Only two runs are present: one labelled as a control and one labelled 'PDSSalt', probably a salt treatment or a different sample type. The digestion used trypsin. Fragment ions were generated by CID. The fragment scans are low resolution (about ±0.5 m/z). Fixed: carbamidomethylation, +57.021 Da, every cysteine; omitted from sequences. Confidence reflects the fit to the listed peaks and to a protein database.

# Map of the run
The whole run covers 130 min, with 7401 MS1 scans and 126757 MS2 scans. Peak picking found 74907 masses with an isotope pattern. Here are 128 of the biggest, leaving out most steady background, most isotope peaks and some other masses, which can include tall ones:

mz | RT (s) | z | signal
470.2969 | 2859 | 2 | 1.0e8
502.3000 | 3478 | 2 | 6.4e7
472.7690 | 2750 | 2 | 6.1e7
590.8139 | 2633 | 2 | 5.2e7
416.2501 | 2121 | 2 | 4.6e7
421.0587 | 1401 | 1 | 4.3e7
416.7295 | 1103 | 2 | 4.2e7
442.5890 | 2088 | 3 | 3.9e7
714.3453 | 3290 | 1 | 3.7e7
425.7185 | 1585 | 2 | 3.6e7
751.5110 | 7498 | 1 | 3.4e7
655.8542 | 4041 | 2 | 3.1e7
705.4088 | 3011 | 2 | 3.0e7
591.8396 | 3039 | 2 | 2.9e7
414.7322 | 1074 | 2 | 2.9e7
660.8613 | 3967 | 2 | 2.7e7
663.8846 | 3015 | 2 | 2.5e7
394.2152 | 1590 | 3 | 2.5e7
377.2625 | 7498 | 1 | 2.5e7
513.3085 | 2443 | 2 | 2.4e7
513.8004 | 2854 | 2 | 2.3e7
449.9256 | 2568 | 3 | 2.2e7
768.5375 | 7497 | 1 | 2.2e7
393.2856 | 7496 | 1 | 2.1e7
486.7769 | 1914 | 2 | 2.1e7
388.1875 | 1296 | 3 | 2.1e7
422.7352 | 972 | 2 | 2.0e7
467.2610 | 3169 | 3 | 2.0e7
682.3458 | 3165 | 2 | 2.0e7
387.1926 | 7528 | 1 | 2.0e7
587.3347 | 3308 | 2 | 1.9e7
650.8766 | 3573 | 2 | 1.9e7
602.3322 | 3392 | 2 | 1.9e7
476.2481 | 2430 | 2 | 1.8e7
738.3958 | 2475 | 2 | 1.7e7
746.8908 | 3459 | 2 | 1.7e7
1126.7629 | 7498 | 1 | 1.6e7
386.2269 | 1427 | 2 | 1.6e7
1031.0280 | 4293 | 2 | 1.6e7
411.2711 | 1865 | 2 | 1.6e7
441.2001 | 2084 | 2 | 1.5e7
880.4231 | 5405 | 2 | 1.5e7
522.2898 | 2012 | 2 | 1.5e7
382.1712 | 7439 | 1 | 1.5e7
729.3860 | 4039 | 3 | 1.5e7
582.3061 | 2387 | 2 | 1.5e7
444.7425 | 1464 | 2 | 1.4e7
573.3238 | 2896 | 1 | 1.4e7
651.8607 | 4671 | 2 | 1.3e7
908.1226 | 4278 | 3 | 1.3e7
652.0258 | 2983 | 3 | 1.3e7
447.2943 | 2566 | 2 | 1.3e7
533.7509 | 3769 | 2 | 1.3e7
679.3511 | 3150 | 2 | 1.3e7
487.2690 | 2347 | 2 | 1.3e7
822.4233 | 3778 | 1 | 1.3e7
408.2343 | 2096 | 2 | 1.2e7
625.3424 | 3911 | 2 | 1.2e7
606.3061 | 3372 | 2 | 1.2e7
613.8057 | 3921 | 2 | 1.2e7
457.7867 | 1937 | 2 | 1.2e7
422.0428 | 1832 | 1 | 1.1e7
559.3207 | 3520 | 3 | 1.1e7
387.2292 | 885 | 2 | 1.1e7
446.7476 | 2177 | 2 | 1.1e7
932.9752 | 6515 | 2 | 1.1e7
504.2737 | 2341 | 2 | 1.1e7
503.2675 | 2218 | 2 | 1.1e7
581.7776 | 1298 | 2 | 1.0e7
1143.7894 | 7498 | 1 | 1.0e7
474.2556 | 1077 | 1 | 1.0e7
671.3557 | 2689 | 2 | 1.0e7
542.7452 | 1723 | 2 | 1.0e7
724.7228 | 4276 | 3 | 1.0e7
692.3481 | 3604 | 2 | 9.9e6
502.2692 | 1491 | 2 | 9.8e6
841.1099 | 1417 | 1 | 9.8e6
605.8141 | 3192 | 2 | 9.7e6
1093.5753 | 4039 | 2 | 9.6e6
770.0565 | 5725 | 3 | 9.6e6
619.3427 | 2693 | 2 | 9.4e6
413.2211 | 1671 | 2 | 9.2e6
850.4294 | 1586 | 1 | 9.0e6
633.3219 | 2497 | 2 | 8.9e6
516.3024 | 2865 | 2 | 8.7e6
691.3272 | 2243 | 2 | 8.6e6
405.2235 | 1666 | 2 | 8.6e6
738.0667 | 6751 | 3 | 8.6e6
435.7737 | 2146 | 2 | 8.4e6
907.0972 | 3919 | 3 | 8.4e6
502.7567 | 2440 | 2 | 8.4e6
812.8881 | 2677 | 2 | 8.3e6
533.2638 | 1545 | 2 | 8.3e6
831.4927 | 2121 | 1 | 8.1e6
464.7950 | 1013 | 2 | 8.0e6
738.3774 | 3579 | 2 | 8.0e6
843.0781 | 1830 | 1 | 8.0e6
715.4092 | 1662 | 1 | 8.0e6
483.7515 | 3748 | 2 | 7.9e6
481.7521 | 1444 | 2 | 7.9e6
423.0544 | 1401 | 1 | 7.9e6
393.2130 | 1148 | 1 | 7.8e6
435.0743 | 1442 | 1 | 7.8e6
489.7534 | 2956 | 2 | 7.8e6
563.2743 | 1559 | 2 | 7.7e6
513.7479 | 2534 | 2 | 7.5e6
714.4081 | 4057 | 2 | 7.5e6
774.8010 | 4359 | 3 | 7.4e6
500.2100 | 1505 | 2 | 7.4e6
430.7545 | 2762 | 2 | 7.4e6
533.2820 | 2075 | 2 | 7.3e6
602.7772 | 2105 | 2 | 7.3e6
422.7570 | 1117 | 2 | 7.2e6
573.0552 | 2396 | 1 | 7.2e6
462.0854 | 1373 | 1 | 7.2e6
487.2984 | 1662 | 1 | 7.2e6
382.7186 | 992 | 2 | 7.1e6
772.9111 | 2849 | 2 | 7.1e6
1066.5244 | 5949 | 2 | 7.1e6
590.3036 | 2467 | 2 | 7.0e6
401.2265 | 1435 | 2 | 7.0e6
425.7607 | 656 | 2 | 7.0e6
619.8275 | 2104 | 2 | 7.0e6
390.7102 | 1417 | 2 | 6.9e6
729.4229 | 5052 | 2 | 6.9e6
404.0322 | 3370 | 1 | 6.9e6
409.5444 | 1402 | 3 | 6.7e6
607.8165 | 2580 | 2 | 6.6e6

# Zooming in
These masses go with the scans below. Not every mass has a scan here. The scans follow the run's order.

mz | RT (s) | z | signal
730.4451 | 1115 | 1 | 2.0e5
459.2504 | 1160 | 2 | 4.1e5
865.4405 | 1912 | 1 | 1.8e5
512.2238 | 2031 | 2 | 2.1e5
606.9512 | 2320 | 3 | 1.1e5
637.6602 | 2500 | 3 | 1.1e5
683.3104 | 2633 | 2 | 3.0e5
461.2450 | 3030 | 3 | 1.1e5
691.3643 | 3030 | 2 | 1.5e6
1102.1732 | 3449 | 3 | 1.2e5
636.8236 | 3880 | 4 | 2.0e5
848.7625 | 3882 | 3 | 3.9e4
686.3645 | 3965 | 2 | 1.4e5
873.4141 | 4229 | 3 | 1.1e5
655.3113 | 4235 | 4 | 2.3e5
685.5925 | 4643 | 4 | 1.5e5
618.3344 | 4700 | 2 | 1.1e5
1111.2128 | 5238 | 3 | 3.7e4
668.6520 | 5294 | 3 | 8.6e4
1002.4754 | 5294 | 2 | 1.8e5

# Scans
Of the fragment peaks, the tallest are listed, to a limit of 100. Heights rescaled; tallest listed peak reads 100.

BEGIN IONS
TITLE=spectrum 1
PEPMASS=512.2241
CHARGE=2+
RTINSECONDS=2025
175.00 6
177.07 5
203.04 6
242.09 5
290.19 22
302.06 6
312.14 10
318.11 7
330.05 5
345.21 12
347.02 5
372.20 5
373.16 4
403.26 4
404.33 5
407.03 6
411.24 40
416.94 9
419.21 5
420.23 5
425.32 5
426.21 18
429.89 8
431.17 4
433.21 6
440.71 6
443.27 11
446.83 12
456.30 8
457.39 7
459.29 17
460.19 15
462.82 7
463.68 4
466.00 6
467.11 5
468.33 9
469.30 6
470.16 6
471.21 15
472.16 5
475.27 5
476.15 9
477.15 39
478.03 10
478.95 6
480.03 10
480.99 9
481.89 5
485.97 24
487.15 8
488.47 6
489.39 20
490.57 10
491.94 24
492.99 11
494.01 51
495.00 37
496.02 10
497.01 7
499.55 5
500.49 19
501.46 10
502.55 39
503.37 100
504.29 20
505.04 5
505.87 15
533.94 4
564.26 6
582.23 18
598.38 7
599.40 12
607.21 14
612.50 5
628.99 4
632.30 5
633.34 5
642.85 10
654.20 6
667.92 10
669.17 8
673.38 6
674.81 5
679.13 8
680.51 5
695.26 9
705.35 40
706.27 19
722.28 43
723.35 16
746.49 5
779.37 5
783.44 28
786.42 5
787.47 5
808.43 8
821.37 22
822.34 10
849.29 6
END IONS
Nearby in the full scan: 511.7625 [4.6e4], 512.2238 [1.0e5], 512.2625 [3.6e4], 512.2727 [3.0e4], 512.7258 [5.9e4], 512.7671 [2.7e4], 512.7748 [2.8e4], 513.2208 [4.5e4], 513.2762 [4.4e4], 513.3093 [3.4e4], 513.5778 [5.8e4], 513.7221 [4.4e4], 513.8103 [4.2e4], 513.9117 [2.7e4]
Interpreted peaks: {"b(2)": 203.04, "b(3)": 302.06, "y(3)": 345.21, "y(7)++": 411.24, "b(4)": 416.94, "parent-H2O++": 503.37, "b(5)": 564.26, "y(5)": 607.21, "b(6)": 679.13, "y(6)": 722.28, "y(6) iso1": 723.35, "y(7)": 821.37, "y(7) iso1": 822.34, "b(8)": 849.29}
Peptide matches:
1. SDVDM[Oxidation]DGIR | high

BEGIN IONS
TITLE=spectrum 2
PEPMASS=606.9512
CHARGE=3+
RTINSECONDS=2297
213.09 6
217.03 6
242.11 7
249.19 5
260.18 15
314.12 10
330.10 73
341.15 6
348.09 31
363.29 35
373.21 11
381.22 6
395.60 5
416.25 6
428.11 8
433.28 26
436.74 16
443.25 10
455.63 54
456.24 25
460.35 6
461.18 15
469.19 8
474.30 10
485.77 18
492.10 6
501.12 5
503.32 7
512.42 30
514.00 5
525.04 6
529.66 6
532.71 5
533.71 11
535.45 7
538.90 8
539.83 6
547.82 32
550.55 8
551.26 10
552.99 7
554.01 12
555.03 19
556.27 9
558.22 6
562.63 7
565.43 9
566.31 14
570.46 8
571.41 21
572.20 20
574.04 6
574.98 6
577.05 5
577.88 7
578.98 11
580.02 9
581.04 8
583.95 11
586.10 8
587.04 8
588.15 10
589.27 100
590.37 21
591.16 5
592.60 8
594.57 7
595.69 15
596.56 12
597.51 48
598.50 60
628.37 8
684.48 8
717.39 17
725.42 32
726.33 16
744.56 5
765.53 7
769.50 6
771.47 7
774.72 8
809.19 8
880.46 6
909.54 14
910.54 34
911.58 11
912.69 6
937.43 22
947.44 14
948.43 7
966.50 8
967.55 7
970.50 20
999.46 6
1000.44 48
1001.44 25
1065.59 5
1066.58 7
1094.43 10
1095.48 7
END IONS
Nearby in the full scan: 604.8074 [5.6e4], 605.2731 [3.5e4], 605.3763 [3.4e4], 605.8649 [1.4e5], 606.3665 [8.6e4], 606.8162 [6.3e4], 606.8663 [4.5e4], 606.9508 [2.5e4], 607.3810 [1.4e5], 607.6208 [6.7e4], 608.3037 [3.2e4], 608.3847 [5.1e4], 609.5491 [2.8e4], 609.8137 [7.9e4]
Interpreted peaks: {"b(3)-H2O": 314.12, "y(6)++": 363.29, "y(7)++": 436.74, "b(4)-NH3": 443.25, "b(4)": 460.35, "b(9)++": 474.30, "b(10)++": 547.82, "y(10)++": 558.22, "b(5)-H2O": 589.27, "b(5)-H2O iso1": 590.37, "y(5)": 628.37, "b(13)++": 717.39, "y(6)": 725.42, "y(6) iso1": 726.33, "b(14)++": 774.72, "y(14)++": 809.19, "b(9)": 947.44, "b(9) iso1": 948.43, "b(10)": 1094.43, "b(10) iso1": 1095.48}
Peptide matches:
1. SDEKFPGGEFPNQNPR | high

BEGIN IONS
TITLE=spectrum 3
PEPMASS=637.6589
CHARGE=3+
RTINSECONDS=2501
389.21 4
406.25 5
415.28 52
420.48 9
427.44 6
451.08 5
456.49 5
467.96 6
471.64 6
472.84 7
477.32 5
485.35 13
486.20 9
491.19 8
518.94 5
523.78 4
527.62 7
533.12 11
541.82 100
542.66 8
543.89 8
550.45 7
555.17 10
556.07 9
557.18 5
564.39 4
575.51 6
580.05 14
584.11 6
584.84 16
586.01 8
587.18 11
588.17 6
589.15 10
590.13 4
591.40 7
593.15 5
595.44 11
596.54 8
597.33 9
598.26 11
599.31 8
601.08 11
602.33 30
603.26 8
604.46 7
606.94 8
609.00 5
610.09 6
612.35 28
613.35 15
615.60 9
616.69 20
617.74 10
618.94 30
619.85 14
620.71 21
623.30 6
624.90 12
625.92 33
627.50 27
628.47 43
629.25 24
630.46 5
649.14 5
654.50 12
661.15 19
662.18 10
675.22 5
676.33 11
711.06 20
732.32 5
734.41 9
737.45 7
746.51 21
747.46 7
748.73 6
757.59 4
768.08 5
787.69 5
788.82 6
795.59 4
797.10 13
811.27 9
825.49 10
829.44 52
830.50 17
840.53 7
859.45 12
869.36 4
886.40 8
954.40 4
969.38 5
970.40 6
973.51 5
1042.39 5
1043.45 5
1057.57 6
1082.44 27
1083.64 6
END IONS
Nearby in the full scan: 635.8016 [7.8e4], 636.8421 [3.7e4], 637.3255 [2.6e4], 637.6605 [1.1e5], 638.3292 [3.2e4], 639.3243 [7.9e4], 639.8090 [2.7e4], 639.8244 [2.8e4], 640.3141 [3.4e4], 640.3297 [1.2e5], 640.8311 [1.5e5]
Interpreted peaks: {"y(9)++": 415.28, "b(11)++": 485.35, "y(5)": 491.19, "b(12)++": 541.82, "y(12)++": 580.05, "y(6)-NH3": 587.18, "y(13)++": 615.60, "b(14)++": 625.92, "b(15)++": 654.50, "y(7)": 661.15, "y(7) iso1": 662.18, "b(16)++": 711.06, "y(8)": 732.32, "b(17)++": 746.51, "b(18)++": 797.10, "b(19)++": 825.49, "y(9) or y(19)++": 829.44, "b(11)": 969.38, "y(11)": 1057.57, "b(12)": 1082.44}
Peptide matches:
1. RPGDAAGGATDLPAGLATGSR | high

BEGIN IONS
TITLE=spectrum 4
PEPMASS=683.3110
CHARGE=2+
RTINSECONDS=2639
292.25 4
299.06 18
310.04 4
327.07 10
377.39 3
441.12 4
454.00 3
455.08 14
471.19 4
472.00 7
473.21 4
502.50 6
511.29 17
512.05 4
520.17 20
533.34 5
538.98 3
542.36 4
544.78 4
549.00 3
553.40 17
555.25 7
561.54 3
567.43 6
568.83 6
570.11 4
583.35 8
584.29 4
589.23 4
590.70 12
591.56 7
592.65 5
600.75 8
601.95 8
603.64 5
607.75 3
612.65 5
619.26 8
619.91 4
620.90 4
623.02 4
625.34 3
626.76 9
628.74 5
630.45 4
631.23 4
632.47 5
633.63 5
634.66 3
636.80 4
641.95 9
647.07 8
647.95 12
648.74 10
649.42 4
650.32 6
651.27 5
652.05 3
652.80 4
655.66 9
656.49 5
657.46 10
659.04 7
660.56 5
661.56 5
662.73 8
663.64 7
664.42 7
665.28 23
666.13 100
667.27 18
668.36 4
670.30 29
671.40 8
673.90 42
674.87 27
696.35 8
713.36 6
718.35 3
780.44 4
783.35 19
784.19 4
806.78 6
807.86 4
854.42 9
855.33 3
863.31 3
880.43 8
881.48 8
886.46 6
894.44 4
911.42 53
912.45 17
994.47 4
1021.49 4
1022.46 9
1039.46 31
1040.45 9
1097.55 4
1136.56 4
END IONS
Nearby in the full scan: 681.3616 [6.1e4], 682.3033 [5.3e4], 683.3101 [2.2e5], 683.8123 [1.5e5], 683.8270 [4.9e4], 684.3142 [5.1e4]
Interpreted peaks: {"a(2)": 299.06, "b(2)": 327.07, "y(3)": 441.12, "b(3)": 455.08, "y(9)-H2O++": 511.29, "y(9)++": 520.17, "y(4)": 555.25, "b(5)": 583.35, "b(5) iso1": 584.29, "y(10)++": 601.95, "y(5)": 670.30, "y(5) iso1": 671.40, "parent-H2O++": 673.90, "b(6)": 696.35, "y(6)": 783.35, "y(6) iso1": 784.19, "y(7)": 854.42, "y(7) iso1": 855.33, "y(8)": 911.42, "y(8) iso1": 912.45, "y(9)-H2O": 1021.49, "y(9)-NH3": 1022.46, "y(9)": 1039.46, "y(9) iso1": 1040.45}
Peptide matches:
1. YYQGAIDNMYK | high

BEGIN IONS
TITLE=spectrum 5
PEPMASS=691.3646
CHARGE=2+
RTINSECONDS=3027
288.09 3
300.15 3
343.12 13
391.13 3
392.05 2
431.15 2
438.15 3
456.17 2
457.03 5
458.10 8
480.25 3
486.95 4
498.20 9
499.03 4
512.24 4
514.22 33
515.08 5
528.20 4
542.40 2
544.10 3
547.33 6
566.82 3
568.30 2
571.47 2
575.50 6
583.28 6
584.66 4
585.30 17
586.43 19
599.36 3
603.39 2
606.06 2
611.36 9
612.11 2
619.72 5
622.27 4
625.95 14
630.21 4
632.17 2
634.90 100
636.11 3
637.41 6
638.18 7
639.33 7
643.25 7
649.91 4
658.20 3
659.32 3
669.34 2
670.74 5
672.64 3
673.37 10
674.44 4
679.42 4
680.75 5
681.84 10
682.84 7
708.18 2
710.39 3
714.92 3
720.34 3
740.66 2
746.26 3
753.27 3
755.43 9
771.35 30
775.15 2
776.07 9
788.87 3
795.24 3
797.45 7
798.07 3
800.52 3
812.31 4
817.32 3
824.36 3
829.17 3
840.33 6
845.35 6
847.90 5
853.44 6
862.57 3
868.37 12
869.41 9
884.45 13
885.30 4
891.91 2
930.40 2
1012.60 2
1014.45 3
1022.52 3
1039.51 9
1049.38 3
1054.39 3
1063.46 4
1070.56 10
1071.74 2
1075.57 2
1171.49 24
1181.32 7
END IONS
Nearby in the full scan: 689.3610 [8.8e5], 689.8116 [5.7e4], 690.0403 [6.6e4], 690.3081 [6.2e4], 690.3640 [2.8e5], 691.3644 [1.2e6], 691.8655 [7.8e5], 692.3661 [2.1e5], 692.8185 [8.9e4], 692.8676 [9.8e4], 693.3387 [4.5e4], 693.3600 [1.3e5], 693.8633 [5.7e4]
Interpreted peaks: {"y(3)": 343.12, "b(5)-H2O": 480.25, "b(5)": 498.20, "b(5) iso1": 499.03, "y(5)": 514.22, "y(5) iso1": 515.08, "y(6)-NH3": 568.30, "y(6)": 585.30, "y(11)++": 586.43, "b(6)": 611.36, "y(12)-H2O++": 625.95, "y(12)++": 634.90, "y(7)": 771.35, "b(7)": 797.45, "b(8)": 868.37, "b(8) iso1": 869.41, "y(8)": 884.45, "y(8) iso1": 885.30, "b(10)-NH3": 1022.52, "b(10)": 1039.51, "y(10)": 1070.56, "y(10) iso1": 1071.74, "y(11)": 1171.49}
Peptide matches:
1. IPTGELWAGNPAR | high

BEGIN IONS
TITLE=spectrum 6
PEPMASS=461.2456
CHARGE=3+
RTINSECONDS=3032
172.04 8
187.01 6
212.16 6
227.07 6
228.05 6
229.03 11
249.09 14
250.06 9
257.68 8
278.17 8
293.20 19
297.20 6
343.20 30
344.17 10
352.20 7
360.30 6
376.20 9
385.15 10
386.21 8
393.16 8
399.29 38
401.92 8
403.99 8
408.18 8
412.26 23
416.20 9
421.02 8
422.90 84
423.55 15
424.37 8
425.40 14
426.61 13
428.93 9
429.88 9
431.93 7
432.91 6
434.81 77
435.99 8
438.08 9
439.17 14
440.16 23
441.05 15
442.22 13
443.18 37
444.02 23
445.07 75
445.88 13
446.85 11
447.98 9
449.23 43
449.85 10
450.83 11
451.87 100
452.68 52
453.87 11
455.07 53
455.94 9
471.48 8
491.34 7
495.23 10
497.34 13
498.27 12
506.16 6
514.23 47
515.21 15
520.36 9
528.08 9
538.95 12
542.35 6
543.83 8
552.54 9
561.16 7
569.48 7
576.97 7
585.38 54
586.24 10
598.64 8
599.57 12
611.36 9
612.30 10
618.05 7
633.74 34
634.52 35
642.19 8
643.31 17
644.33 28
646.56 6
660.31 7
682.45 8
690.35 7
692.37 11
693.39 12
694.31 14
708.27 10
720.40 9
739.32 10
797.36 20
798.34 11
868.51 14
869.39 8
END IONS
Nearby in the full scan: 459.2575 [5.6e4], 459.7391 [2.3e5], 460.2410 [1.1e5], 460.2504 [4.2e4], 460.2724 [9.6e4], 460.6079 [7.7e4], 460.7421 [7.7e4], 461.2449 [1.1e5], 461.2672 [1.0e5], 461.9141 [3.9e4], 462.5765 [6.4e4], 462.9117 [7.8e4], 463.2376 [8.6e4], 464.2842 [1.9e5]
Same neutral mass as scan 5, in a different charge state and at about the same time. Shared peaks include that scan's b(6), b(7), b(8), y(3), y(5), y(6) and y(12)++.
Interpreted peaks: {"y(5)++": 257.68, "y(6)++": 293.20, "b(6)-H2O++": 297.20, "y(3)": 343.20, "b(7)++": 399.29, "b(8)++": 434.81, "y(8)++": 443.18, "y(5)": 514.23, "y(5) iso1": 515.21, "b(10)++": 520.36, "y(6)": 585.38, "b(6)": 611.36, "y(12)++": 634.52, "b(7)": 797.36, "b(7) iso1": 798.34, "b(8)": 868.51, "b(8) iso1": 869.39}
Peptide matches:
1. IPTGELWAGNPAR | high

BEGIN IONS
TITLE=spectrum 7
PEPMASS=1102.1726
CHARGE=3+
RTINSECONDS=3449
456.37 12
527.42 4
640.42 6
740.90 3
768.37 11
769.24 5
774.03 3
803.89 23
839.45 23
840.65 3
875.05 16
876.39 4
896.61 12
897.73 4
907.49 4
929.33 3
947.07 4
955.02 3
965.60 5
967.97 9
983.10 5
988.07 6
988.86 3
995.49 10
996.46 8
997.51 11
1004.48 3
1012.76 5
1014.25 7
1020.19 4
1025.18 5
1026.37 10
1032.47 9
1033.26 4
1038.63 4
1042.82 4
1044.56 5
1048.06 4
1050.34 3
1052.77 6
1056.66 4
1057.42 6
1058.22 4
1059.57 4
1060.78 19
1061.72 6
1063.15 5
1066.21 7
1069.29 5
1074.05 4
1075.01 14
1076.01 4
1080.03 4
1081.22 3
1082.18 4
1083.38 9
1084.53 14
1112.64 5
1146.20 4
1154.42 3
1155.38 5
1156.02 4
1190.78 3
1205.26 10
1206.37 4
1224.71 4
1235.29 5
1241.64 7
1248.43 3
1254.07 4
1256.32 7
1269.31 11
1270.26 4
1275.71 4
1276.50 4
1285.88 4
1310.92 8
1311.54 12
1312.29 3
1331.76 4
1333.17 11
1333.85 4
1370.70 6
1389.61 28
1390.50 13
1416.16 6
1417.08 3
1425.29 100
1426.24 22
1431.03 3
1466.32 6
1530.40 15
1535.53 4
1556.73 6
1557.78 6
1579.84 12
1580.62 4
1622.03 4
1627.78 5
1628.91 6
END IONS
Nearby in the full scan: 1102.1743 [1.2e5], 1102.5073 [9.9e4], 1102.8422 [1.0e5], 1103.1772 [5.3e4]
Interpreted peaks: {"y(4)": 456.37, "y(5)": 527.42, "y(6)": 640.42, "y(7)": 768.37, "y(7) iso1": 769.24, "b(14)++ or b(22)+++": 803.89, "y(8) or b(15)++": 839.45, "b(16)++": 875.05, "y(9)": 896.61, "y(9) iso1": 897.73, "b(18)++": 967.97, "y(10)": 997.51, "y(29)+++": 1026.37, "b(19)++": 1032.47, "y(11)": 1112.64, "b(21)++": 1154.42, "b(22)++": 1205.26, "y(12)": 1241.64, "b(24)++": 1269.31, "b(25)++": 1333.17, "y(13)": 1370.70, "b(26)++": 1389.61, "b(27)++": 1425.29, "b(29)++ or y(29)-NH3++": 1530.40, "b(13)": 1535.53, "y(15)": 1556.73, "y(15) iso1": 1557.78, "b(30)++": 1579.84, "y(16)": 1627.78, "y(16) iso1": 1628.91}
Peptide matches:
1. [Acetyl]-ADPAEHREEEEEAAAAGEEEDTGAQIAPIVK | high

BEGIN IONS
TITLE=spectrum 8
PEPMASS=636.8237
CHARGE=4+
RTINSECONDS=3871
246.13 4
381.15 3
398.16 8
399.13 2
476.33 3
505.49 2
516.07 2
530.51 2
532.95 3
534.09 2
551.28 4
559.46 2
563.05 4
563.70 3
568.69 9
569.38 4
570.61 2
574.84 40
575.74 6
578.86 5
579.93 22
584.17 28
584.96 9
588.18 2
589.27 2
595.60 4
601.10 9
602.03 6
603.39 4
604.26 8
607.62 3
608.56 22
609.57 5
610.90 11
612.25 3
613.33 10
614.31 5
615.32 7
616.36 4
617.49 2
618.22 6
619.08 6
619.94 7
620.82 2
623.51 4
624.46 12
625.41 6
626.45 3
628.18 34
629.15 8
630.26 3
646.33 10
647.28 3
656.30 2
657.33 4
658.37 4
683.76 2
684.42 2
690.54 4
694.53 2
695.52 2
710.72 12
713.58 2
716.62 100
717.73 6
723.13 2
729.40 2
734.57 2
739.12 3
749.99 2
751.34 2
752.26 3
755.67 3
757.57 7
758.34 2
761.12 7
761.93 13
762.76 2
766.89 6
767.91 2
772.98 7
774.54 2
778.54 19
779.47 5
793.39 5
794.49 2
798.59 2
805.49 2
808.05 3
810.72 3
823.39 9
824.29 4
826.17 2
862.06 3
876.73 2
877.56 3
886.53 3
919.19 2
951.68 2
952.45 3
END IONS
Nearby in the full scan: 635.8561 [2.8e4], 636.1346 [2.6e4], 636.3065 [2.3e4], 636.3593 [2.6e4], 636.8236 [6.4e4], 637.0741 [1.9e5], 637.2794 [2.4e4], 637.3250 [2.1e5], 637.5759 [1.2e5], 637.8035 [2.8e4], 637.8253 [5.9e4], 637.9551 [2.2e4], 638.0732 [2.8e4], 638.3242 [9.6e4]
Interpreted peaks: {"y(2)": 246.13, "b(3)": 398.16, "b(3) iso1": 399.13, "y(16)+++": 574.84, "y(5)": 589.27, "y(17)+++": 613.33, "y(6)": 646.33, "y(6) iso1": 647.28, "y(20)+++": 716.62, "y(21)+++": 778.54, "y(7)": 793.39, "y(7) iso1": 794.49, "b(7)": 823.39, "b(7) iso1": 824.29}
Peptide matches:
1. NPWPNVDAHSGVLLNHFGLTEAR | high

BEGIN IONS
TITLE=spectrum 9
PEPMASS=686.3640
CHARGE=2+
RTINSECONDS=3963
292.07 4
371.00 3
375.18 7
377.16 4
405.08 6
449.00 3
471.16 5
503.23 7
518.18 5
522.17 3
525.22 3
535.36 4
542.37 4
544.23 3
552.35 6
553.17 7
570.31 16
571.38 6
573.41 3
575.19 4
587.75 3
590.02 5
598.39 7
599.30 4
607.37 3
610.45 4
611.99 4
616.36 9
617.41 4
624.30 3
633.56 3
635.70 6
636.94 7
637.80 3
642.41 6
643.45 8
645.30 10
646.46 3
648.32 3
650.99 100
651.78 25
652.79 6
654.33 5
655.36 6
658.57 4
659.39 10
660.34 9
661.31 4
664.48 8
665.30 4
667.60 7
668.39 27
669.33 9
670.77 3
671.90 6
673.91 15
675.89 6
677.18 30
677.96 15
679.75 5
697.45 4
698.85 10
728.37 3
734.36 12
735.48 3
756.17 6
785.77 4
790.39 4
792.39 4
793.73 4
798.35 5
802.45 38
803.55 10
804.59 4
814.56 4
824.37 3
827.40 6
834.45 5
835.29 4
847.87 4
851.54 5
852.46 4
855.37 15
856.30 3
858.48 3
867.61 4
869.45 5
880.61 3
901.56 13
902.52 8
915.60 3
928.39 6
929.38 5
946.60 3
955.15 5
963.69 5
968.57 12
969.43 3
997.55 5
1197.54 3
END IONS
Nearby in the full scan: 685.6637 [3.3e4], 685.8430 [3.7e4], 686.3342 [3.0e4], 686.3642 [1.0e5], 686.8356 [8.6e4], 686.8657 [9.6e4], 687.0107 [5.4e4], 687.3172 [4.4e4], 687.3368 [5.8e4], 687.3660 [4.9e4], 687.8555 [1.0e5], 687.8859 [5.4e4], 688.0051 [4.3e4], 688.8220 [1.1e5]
Interpreted peaks: {"y(3)": 375.18, "b(5)": 471.16, "y(4)": 503.23, "b(6)-H2O": 552.35, "b(6)": 570.31, "b(6) iso1": 571.38, "y(5)-H2O": 598.39, "y(5)": 616.36, "y(5) iso1": 617.41, "parent-H2O++": 677.18, "y(7)": 802.45, "y(7) iso1": 803.55, "b(9)": 869.45, "y(8)": 901.56, "y(8) iso1": 902.52, "b(12)": 1197.54}
Peptide matches:
1. GANDLVGELQSLR | high

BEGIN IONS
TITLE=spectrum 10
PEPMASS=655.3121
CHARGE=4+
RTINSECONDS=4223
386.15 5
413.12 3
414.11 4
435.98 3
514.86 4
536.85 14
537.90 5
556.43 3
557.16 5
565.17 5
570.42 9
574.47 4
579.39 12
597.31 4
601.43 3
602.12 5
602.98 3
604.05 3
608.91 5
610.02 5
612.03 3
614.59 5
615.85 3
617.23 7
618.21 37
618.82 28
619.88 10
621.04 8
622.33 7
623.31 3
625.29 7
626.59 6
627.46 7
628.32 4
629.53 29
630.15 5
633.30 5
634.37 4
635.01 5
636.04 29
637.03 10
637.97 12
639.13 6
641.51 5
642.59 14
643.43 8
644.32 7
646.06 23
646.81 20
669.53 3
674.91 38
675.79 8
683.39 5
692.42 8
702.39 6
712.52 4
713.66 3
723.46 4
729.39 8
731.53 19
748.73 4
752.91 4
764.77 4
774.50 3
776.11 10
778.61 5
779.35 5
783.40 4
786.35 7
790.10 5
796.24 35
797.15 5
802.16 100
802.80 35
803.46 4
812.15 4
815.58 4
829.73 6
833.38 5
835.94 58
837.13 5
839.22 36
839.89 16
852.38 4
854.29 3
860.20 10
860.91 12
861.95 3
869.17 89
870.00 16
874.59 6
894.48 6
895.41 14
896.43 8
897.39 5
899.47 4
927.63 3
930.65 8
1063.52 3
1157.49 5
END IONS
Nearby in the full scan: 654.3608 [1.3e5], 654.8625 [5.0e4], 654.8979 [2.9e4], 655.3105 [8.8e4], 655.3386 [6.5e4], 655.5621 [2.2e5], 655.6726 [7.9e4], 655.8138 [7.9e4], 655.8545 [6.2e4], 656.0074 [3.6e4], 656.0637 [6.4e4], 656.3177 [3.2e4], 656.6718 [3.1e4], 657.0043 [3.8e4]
Interpreted peaks: {"y(3)": 413.12, "y(9)++": 536.85, "b(5)": 570.42, "b(10)++": 579.39, "y(10)++": 618.21, "b(11)++": 636.04, "y(11)++": 674.91, "b(12)++": 692.42, "y(18)+++": 729.39, "y(12)++": 731.53, "b(7)": 786.35, "y(13)++": 796.24, "y(20)+++": 802.16, "y(21)+++": 835.94, "y(14)++": 860.20, "b(8)": 899.47, "b(10)": 1157.49}
Peptide matches:
1. LTAFHSEIEELLYSDVENDEHK | high

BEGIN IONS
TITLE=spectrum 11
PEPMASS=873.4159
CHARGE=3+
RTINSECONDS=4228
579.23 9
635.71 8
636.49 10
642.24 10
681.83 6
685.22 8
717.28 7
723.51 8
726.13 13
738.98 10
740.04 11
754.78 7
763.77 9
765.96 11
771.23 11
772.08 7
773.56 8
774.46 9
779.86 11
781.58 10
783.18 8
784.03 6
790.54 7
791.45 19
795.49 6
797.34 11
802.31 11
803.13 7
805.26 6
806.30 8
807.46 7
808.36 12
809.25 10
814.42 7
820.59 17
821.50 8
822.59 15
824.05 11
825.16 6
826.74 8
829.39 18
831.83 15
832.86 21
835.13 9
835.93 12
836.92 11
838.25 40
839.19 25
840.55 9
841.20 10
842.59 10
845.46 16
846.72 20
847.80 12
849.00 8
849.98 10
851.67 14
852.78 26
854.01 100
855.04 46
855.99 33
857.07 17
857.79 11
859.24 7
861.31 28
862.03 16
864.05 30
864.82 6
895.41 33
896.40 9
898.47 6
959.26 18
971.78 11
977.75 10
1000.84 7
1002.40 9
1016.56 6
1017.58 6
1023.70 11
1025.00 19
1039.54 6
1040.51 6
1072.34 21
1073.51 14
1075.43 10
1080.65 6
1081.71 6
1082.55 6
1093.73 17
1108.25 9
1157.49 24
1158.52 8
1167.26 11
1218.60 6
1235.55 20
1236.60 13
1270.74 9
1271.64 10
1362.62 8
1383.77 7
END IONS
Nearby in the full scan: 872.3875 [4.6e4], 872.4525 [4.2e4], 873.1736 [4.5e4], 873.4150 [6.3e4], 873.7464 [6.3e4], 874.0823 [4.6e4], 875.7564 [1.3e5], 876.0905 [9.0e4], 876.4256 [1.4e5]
The same neutral mass as scan 10, in a different charge state and at about the same time. Shared peaks include that scan's b(10), b(10)++ and b(11)++.
Interpreted peaks: {"b(10)++": 579.23, "b(11)++": 635.71, "y(5)": 642.24, "y(6)": 771.23, "y(17)++": 1025.00, "y(9)": 1072.34, "y(9) iso1": 1073.51, "y(18)++": 1093.73, "b(10)": 1157.49, "b(10) iso1": 1158.52, "y(19)++": 1167.26, "y(10)": 1235.55, "b(11)": 1270.74, "b(12)": 1383.77}
Peptide matches:
1. LTAFHSEIEELLYSDVENDEHK | high

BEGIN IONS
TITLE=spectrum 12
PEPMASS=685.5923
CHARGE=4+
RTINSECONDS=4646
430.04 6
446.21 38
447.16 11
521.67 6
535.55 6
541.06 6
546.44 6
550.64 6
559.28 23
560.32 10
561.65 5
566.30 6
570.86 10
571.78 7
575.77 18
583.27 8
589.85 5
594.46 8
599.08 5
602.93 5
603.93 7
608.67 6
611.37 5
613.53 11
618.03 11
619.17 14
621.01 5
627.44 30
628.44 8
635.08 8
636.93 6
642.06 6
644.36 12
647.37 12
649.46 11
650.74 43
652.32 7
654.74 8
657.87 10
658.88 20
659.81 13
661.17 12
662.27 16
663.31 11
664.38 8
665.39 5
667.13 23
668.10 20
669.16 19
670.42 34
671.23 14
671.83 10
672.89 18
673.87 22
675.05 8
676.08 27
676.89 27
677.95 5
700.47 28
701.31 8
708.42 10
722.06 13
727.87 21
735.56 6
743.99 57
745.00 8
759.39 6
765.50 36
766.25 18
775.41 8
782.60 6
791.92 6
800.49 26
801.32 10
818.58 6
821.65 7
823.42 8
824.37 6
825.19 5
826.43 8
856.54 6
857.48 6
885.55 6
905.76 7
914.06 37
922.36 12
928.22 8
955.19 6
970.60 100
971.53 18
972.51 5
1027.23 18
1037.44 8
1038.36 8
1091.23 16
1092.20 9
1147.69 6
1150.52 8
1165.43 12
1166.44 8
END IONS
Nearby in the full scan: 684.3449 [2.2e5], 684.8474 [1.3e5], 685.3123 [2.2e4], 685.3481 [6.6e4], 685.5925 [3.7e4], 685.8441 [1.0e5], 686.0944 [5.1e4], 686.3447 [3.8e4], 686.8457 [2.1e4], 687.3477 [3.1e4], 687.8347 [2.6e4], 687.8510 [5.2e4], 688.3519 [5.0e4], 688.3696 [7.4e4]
Interpreted peaks: {"y(4)": 446.21, "y(4) iso1": 447.16, "y(5)": 559.28, "y(5) iso1": 560.32, "b(9)++": 570.86, "b(10)++": 627.44, "y(12)++": 671.83, "y(13)++": 700.47, "y(14)++": 743.99, "b(20)+++": 765.50, "y(7)": 800.49, "y(7) iso1": 801.32, "b(15)++": 885.55, "b(16)++": 914.06, "y(9)": 970.60, "y(9) iso1": 971.53, "b(18)++": 1027.23, "b(19)++": 1091.23, "b(20)++": 1147.69}
Peptide matches:
1. FDHSYFTELLSGDKEGLLQLPSDK | high

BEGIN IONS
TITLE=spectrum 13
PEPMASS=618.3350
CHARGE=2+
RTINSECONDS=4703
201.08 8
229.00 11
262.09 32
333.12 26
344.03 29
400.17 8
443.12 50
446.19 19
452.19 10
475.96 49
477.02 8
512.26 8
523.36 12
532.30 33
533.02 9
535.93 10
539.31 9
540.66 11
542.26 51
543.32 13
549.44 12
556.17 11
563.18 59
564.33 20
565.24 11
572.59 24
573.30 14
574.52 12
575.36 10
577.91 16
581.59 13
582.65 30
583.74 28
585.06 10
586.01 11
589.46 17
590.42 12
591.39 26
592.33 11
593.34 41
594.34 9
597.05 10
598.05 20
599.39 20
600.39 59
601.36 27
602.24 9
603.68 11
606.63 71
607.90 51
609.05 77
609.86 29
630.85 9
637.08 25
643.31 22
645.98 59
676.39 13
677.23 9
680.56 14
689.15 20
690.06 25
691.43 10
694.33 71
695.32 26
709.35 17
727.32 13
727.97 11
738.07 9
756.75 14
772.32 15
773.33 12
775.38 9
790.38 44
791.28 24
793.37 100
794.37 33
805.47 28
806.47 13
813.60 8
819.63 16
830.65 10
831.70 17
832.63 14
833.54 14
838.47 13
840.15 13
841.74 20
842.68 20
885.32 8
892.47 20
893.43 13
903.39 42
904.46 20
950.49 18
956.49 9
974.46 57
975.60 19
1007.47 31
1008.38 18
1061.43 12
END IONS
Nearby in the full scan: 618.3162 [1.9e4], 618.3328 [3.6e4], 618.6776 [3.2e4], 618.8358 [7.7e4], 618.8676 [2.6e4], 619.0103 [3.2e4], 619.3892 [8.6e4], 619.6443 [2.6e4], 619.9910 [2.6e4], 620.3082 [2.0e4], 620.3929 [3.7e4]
Interpreted peaks: {"a(2)": 201.08, "b(2)": 229.00, "y(2)": 262.09, "y(3)": 333.12, "b(3)": 344.03, "b(4)": 443.12, "y(4)": 446.19, "b(5)": 542.26, "b(5) iso1": 543.32, "y(5)": 593.34, "y(5) iso1": 594.34, "parent-H2O++": 609.05, "b(6)": 643.31, "y(6)": 694.33, "y(6) iso1": 695.32, "b(7)-H2O": 772.32, "y(7)-H2O": 775.38, "b(7)": 790.38, "b(7) iso1": 791.28, "y(7)": 793.37, "y(7) iso1": 794.37, "y(8)": 892.47, "y(8) iso1": 893.43, "b(8)": 903.39, "b(8) iso1": 904.46, "b(9)-H2O": 956.49, "b(9)": 974.46, "b(9) iso1": 975.60, "y(9)": 1007.47, "y(9) iso1": 1008.38, "b(10)": 1061.43}
Peptide matches:
1. DLDVVTFLASR | high

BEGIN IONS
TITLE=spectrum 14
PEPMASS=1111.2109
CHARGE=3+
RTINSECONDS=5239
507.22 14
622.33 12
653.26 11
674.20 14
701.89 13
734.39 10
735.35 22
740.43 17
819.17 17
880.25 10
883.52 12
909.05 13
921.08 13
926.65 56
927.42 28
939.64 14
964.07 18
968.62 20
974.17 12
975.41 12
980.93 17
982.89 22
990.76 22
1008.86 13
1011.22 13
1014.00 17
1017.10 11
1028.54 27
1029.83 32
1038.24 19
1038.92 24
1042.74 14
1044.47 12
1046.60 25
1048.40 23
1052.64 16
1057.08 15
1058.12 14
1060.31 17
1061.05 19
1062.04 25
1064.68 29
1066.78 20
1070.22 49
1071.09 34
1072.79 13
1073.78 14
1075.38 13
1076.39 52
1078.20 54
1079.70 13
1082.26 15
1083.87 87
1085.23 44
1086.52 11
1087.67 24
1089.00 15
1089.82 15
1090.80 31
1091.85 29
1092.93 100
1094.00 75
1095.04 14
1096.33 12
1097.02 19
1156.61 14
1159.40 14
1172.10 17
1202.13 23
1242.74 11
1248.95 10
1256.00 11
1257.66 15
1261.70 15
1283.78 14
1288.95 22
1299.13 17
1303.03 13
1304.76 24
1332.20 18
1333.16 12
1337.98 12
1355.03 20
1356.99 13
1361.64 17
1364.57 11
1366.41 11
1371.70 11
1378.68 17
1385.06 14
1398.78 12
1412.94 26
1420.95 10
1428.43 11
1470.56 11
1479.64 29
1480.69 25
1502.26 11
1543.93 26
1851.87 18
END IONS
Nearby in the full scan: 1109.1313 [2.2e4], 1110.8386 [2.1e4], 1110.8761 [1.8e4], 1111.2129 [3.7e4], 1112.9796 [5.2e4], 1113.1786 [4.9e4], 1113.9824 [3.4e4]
Interpreted peaks: {"y(4)": 507.22, "y(5)": 622.33, "y(6)": 735.35, "b(15)++": 740.43, "y(16)++": 926.65, "b(20)++": 1014.00, "b(21)++": 1064.68, "y(11)": 1304.76, "y(25)++": 1361.64, "b(27)++": 1412.94, "b(15)": 1479.64, "b(15) iso1": 1480.69, "y(16)": 1851.87}
Peptide matches:
1. LDGHVSSAAEAQAELPDSTFTVQQLIDNFAR picked at isotope +1 | fairly high

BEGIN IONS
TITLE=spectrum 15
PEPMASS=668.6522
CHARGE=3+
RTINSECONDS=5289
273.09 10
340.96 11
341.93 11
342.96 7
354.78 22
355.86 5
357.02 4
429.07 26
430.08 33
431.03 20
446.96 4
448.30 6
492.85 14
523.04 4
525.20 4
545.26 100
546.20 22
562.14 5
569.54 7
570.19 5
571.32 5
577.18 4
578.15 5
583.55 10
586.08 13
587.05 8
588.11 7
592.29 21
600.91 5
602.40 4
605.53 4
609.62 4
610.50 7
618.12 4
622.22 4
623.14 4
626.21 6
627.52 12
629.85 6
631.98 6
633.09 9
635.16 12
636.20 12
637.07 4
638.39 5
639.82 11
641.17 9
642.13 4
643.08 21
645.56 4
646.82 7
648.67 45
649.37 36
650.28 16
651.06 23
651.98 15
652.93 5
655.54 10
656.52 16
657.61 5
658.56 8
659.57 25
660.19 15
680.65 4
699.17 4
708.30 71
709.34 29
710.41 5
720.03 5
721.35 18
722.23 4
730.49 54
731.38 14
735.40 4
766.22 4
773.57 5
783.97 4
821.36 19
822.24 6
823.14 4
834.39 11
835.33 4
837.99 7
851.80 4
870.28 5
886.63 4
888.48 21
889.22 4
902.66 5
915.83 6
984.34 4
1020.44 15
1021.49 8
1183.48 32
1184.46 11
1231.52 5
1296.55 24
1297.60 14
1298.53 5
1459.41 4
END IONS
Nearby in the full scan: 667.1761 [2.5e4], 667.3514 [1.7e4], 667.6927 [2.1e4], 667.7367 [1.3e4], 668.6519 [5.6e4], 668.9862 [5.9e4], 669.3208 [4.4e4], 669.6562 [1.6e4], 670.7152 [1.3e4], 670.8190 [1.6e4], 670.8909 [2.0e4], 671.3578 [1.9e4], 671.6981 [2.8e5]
Interpreted peaks: {"y(4)++": 273.09, "y(5)++": 354.78, "y(3)-H2O": 430.08, "y(3)": 448.30, "y(7)++": 492.85, "y(4)": 545.26, "y(4) iso1": 546.20, "b(5)-H2O": 570.19, "y(9)++": 586.08, "b(10)++": 592.29, "y(10)++": 635.16, "b(11)-H2O++": 639.82, "b(11)++": 648.67, "y(5)": 708.30, "y(5) iso1": 709.34, "b(12)-H2O++": 721.35, "b(12)++": 730.49, "b(6)": 735.40, "y(12)++": 773.57, "y(6)": 821.36, "y(6) iso1": 822.24, "b(7)": 834.39, "b(7) iso1": 835.33, "y(13)++": 837.99, "y(14)++": 888.48, "b(9)": 1020.44, "b(9) iso1": 1021.49, "b(10)": 1183.48, "b(10) iso1": 1184.46, "b(11)": 1296.55, "b(11) iso1": 1297.60}
Peptide matches:
1. DLTEEFVGEYIYPCLR | high

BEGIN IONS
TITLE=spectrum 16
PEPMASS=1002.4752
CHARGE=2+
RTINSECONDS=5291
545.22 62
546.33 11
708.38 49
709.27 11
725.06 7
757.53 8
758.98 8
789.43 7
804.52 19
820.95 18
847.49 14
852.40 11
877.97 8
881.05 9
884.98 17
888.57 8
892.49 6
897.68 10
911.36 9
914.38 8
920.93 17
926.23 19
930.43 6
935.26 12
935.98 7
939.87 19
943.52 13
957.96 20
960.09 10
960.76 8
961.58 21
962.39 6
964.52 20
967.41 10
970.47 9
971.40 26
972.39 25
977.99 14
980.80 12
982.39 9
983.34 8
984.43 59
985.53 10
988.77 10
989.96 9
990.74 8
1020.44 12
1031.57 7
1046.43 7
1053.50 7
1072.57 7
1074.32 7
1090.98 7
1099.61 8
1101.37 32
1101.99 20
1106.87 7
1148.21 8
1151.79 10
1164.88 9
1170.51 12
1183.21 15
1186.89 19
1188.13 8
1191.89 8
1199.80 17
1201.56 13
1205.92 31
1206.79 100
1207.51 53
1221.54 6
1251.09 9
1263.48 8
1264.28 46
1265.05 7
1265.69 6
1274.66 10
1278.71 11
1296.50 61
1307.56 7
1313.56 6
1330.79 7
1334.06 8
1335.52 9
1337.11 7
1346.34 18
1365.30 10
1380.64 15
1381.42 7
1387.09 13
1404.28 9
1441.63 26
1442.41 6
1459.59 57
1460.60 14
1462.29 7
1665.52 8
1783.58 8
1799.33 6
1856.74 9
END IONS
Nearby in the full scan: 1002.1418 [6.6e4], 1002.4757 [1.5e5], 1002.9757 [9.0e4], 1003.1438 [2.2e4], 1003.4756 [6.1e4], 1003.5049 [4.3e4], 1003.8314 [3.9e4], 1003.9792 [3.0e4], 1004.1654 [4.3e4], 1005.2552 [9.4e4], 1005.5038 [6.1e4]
The same neutral mass as scan 15, in a different charge state and at about the same time. Shared peaks include scan 15's b(9), b(11), y(4), y(5) and y(14)++.
Interpreted peaks: {"y(4)": 545.22, "y(4) iso1": 546.33, "y(5)": 708.38, "y(5) iso1": 709.27, "y(14)++": 888.57, "y(15)-H2O++": 935.98, "y(7)-NH3": 967.41, "y(7)": 984.43, "y(7) iso1": 985.53, "b(9)": 1020.44, "y(9)": 1170.51, "b(11)": 1296.50, "b(12)-H2O": 1441.63, "b(12)": 1459.59, "b(12) iso1": 1460.60}
Peptide matches:
1. DLTEEFVGEYIYPCLR | fairly high

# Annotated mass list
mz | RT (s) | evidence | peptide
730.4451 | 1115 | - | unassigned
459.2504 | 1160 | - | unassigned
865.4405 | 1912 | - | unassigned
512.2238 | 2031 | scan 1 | SDVDM[Oxidation]DGIR
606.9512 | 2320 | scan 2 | SDEKFPGGEFPNQNPR
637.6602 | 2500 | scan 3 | RPGDAAGGATDLPAGLATGSR
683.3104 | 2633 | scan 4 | YYQGAIDNMYK
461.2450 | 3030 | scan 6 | IPTGELWAGNPAR
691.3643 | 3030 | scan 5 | IPTGELWAGNPAR
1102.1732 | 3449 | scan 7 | [Acetyl]-ADPAEHREEEEEAAAAGEEEDTGAQIAPIVK
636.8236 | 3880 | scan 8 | NPWPNVDAHSGVLLNHFGLTEAR
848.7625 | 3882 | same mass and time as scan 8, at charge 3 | NPWPNVDAHSGVLLNHFGLTEAR
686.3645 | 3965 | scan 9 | GANDLVGELQSLR
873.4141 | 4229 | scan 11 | LTAFHSEIEELLYSDVENDEHK
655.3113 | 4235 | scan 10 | LTAFHSEIEELLYSDVENDEHK
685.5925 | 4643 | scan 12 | FDHSYFTELLSGDKEGLLQLPSDK
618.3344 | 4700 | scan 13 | DLDVVTFLASR
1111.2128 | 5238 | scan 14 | LDGHVSSAAEAQAELPDSTFTVQQLIDNFAR picked at isotope +1
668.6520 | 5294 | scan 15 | DLTEEFVGEYIYPCLR
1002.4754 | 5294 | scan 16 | DLTEEFVGEYIYPCLR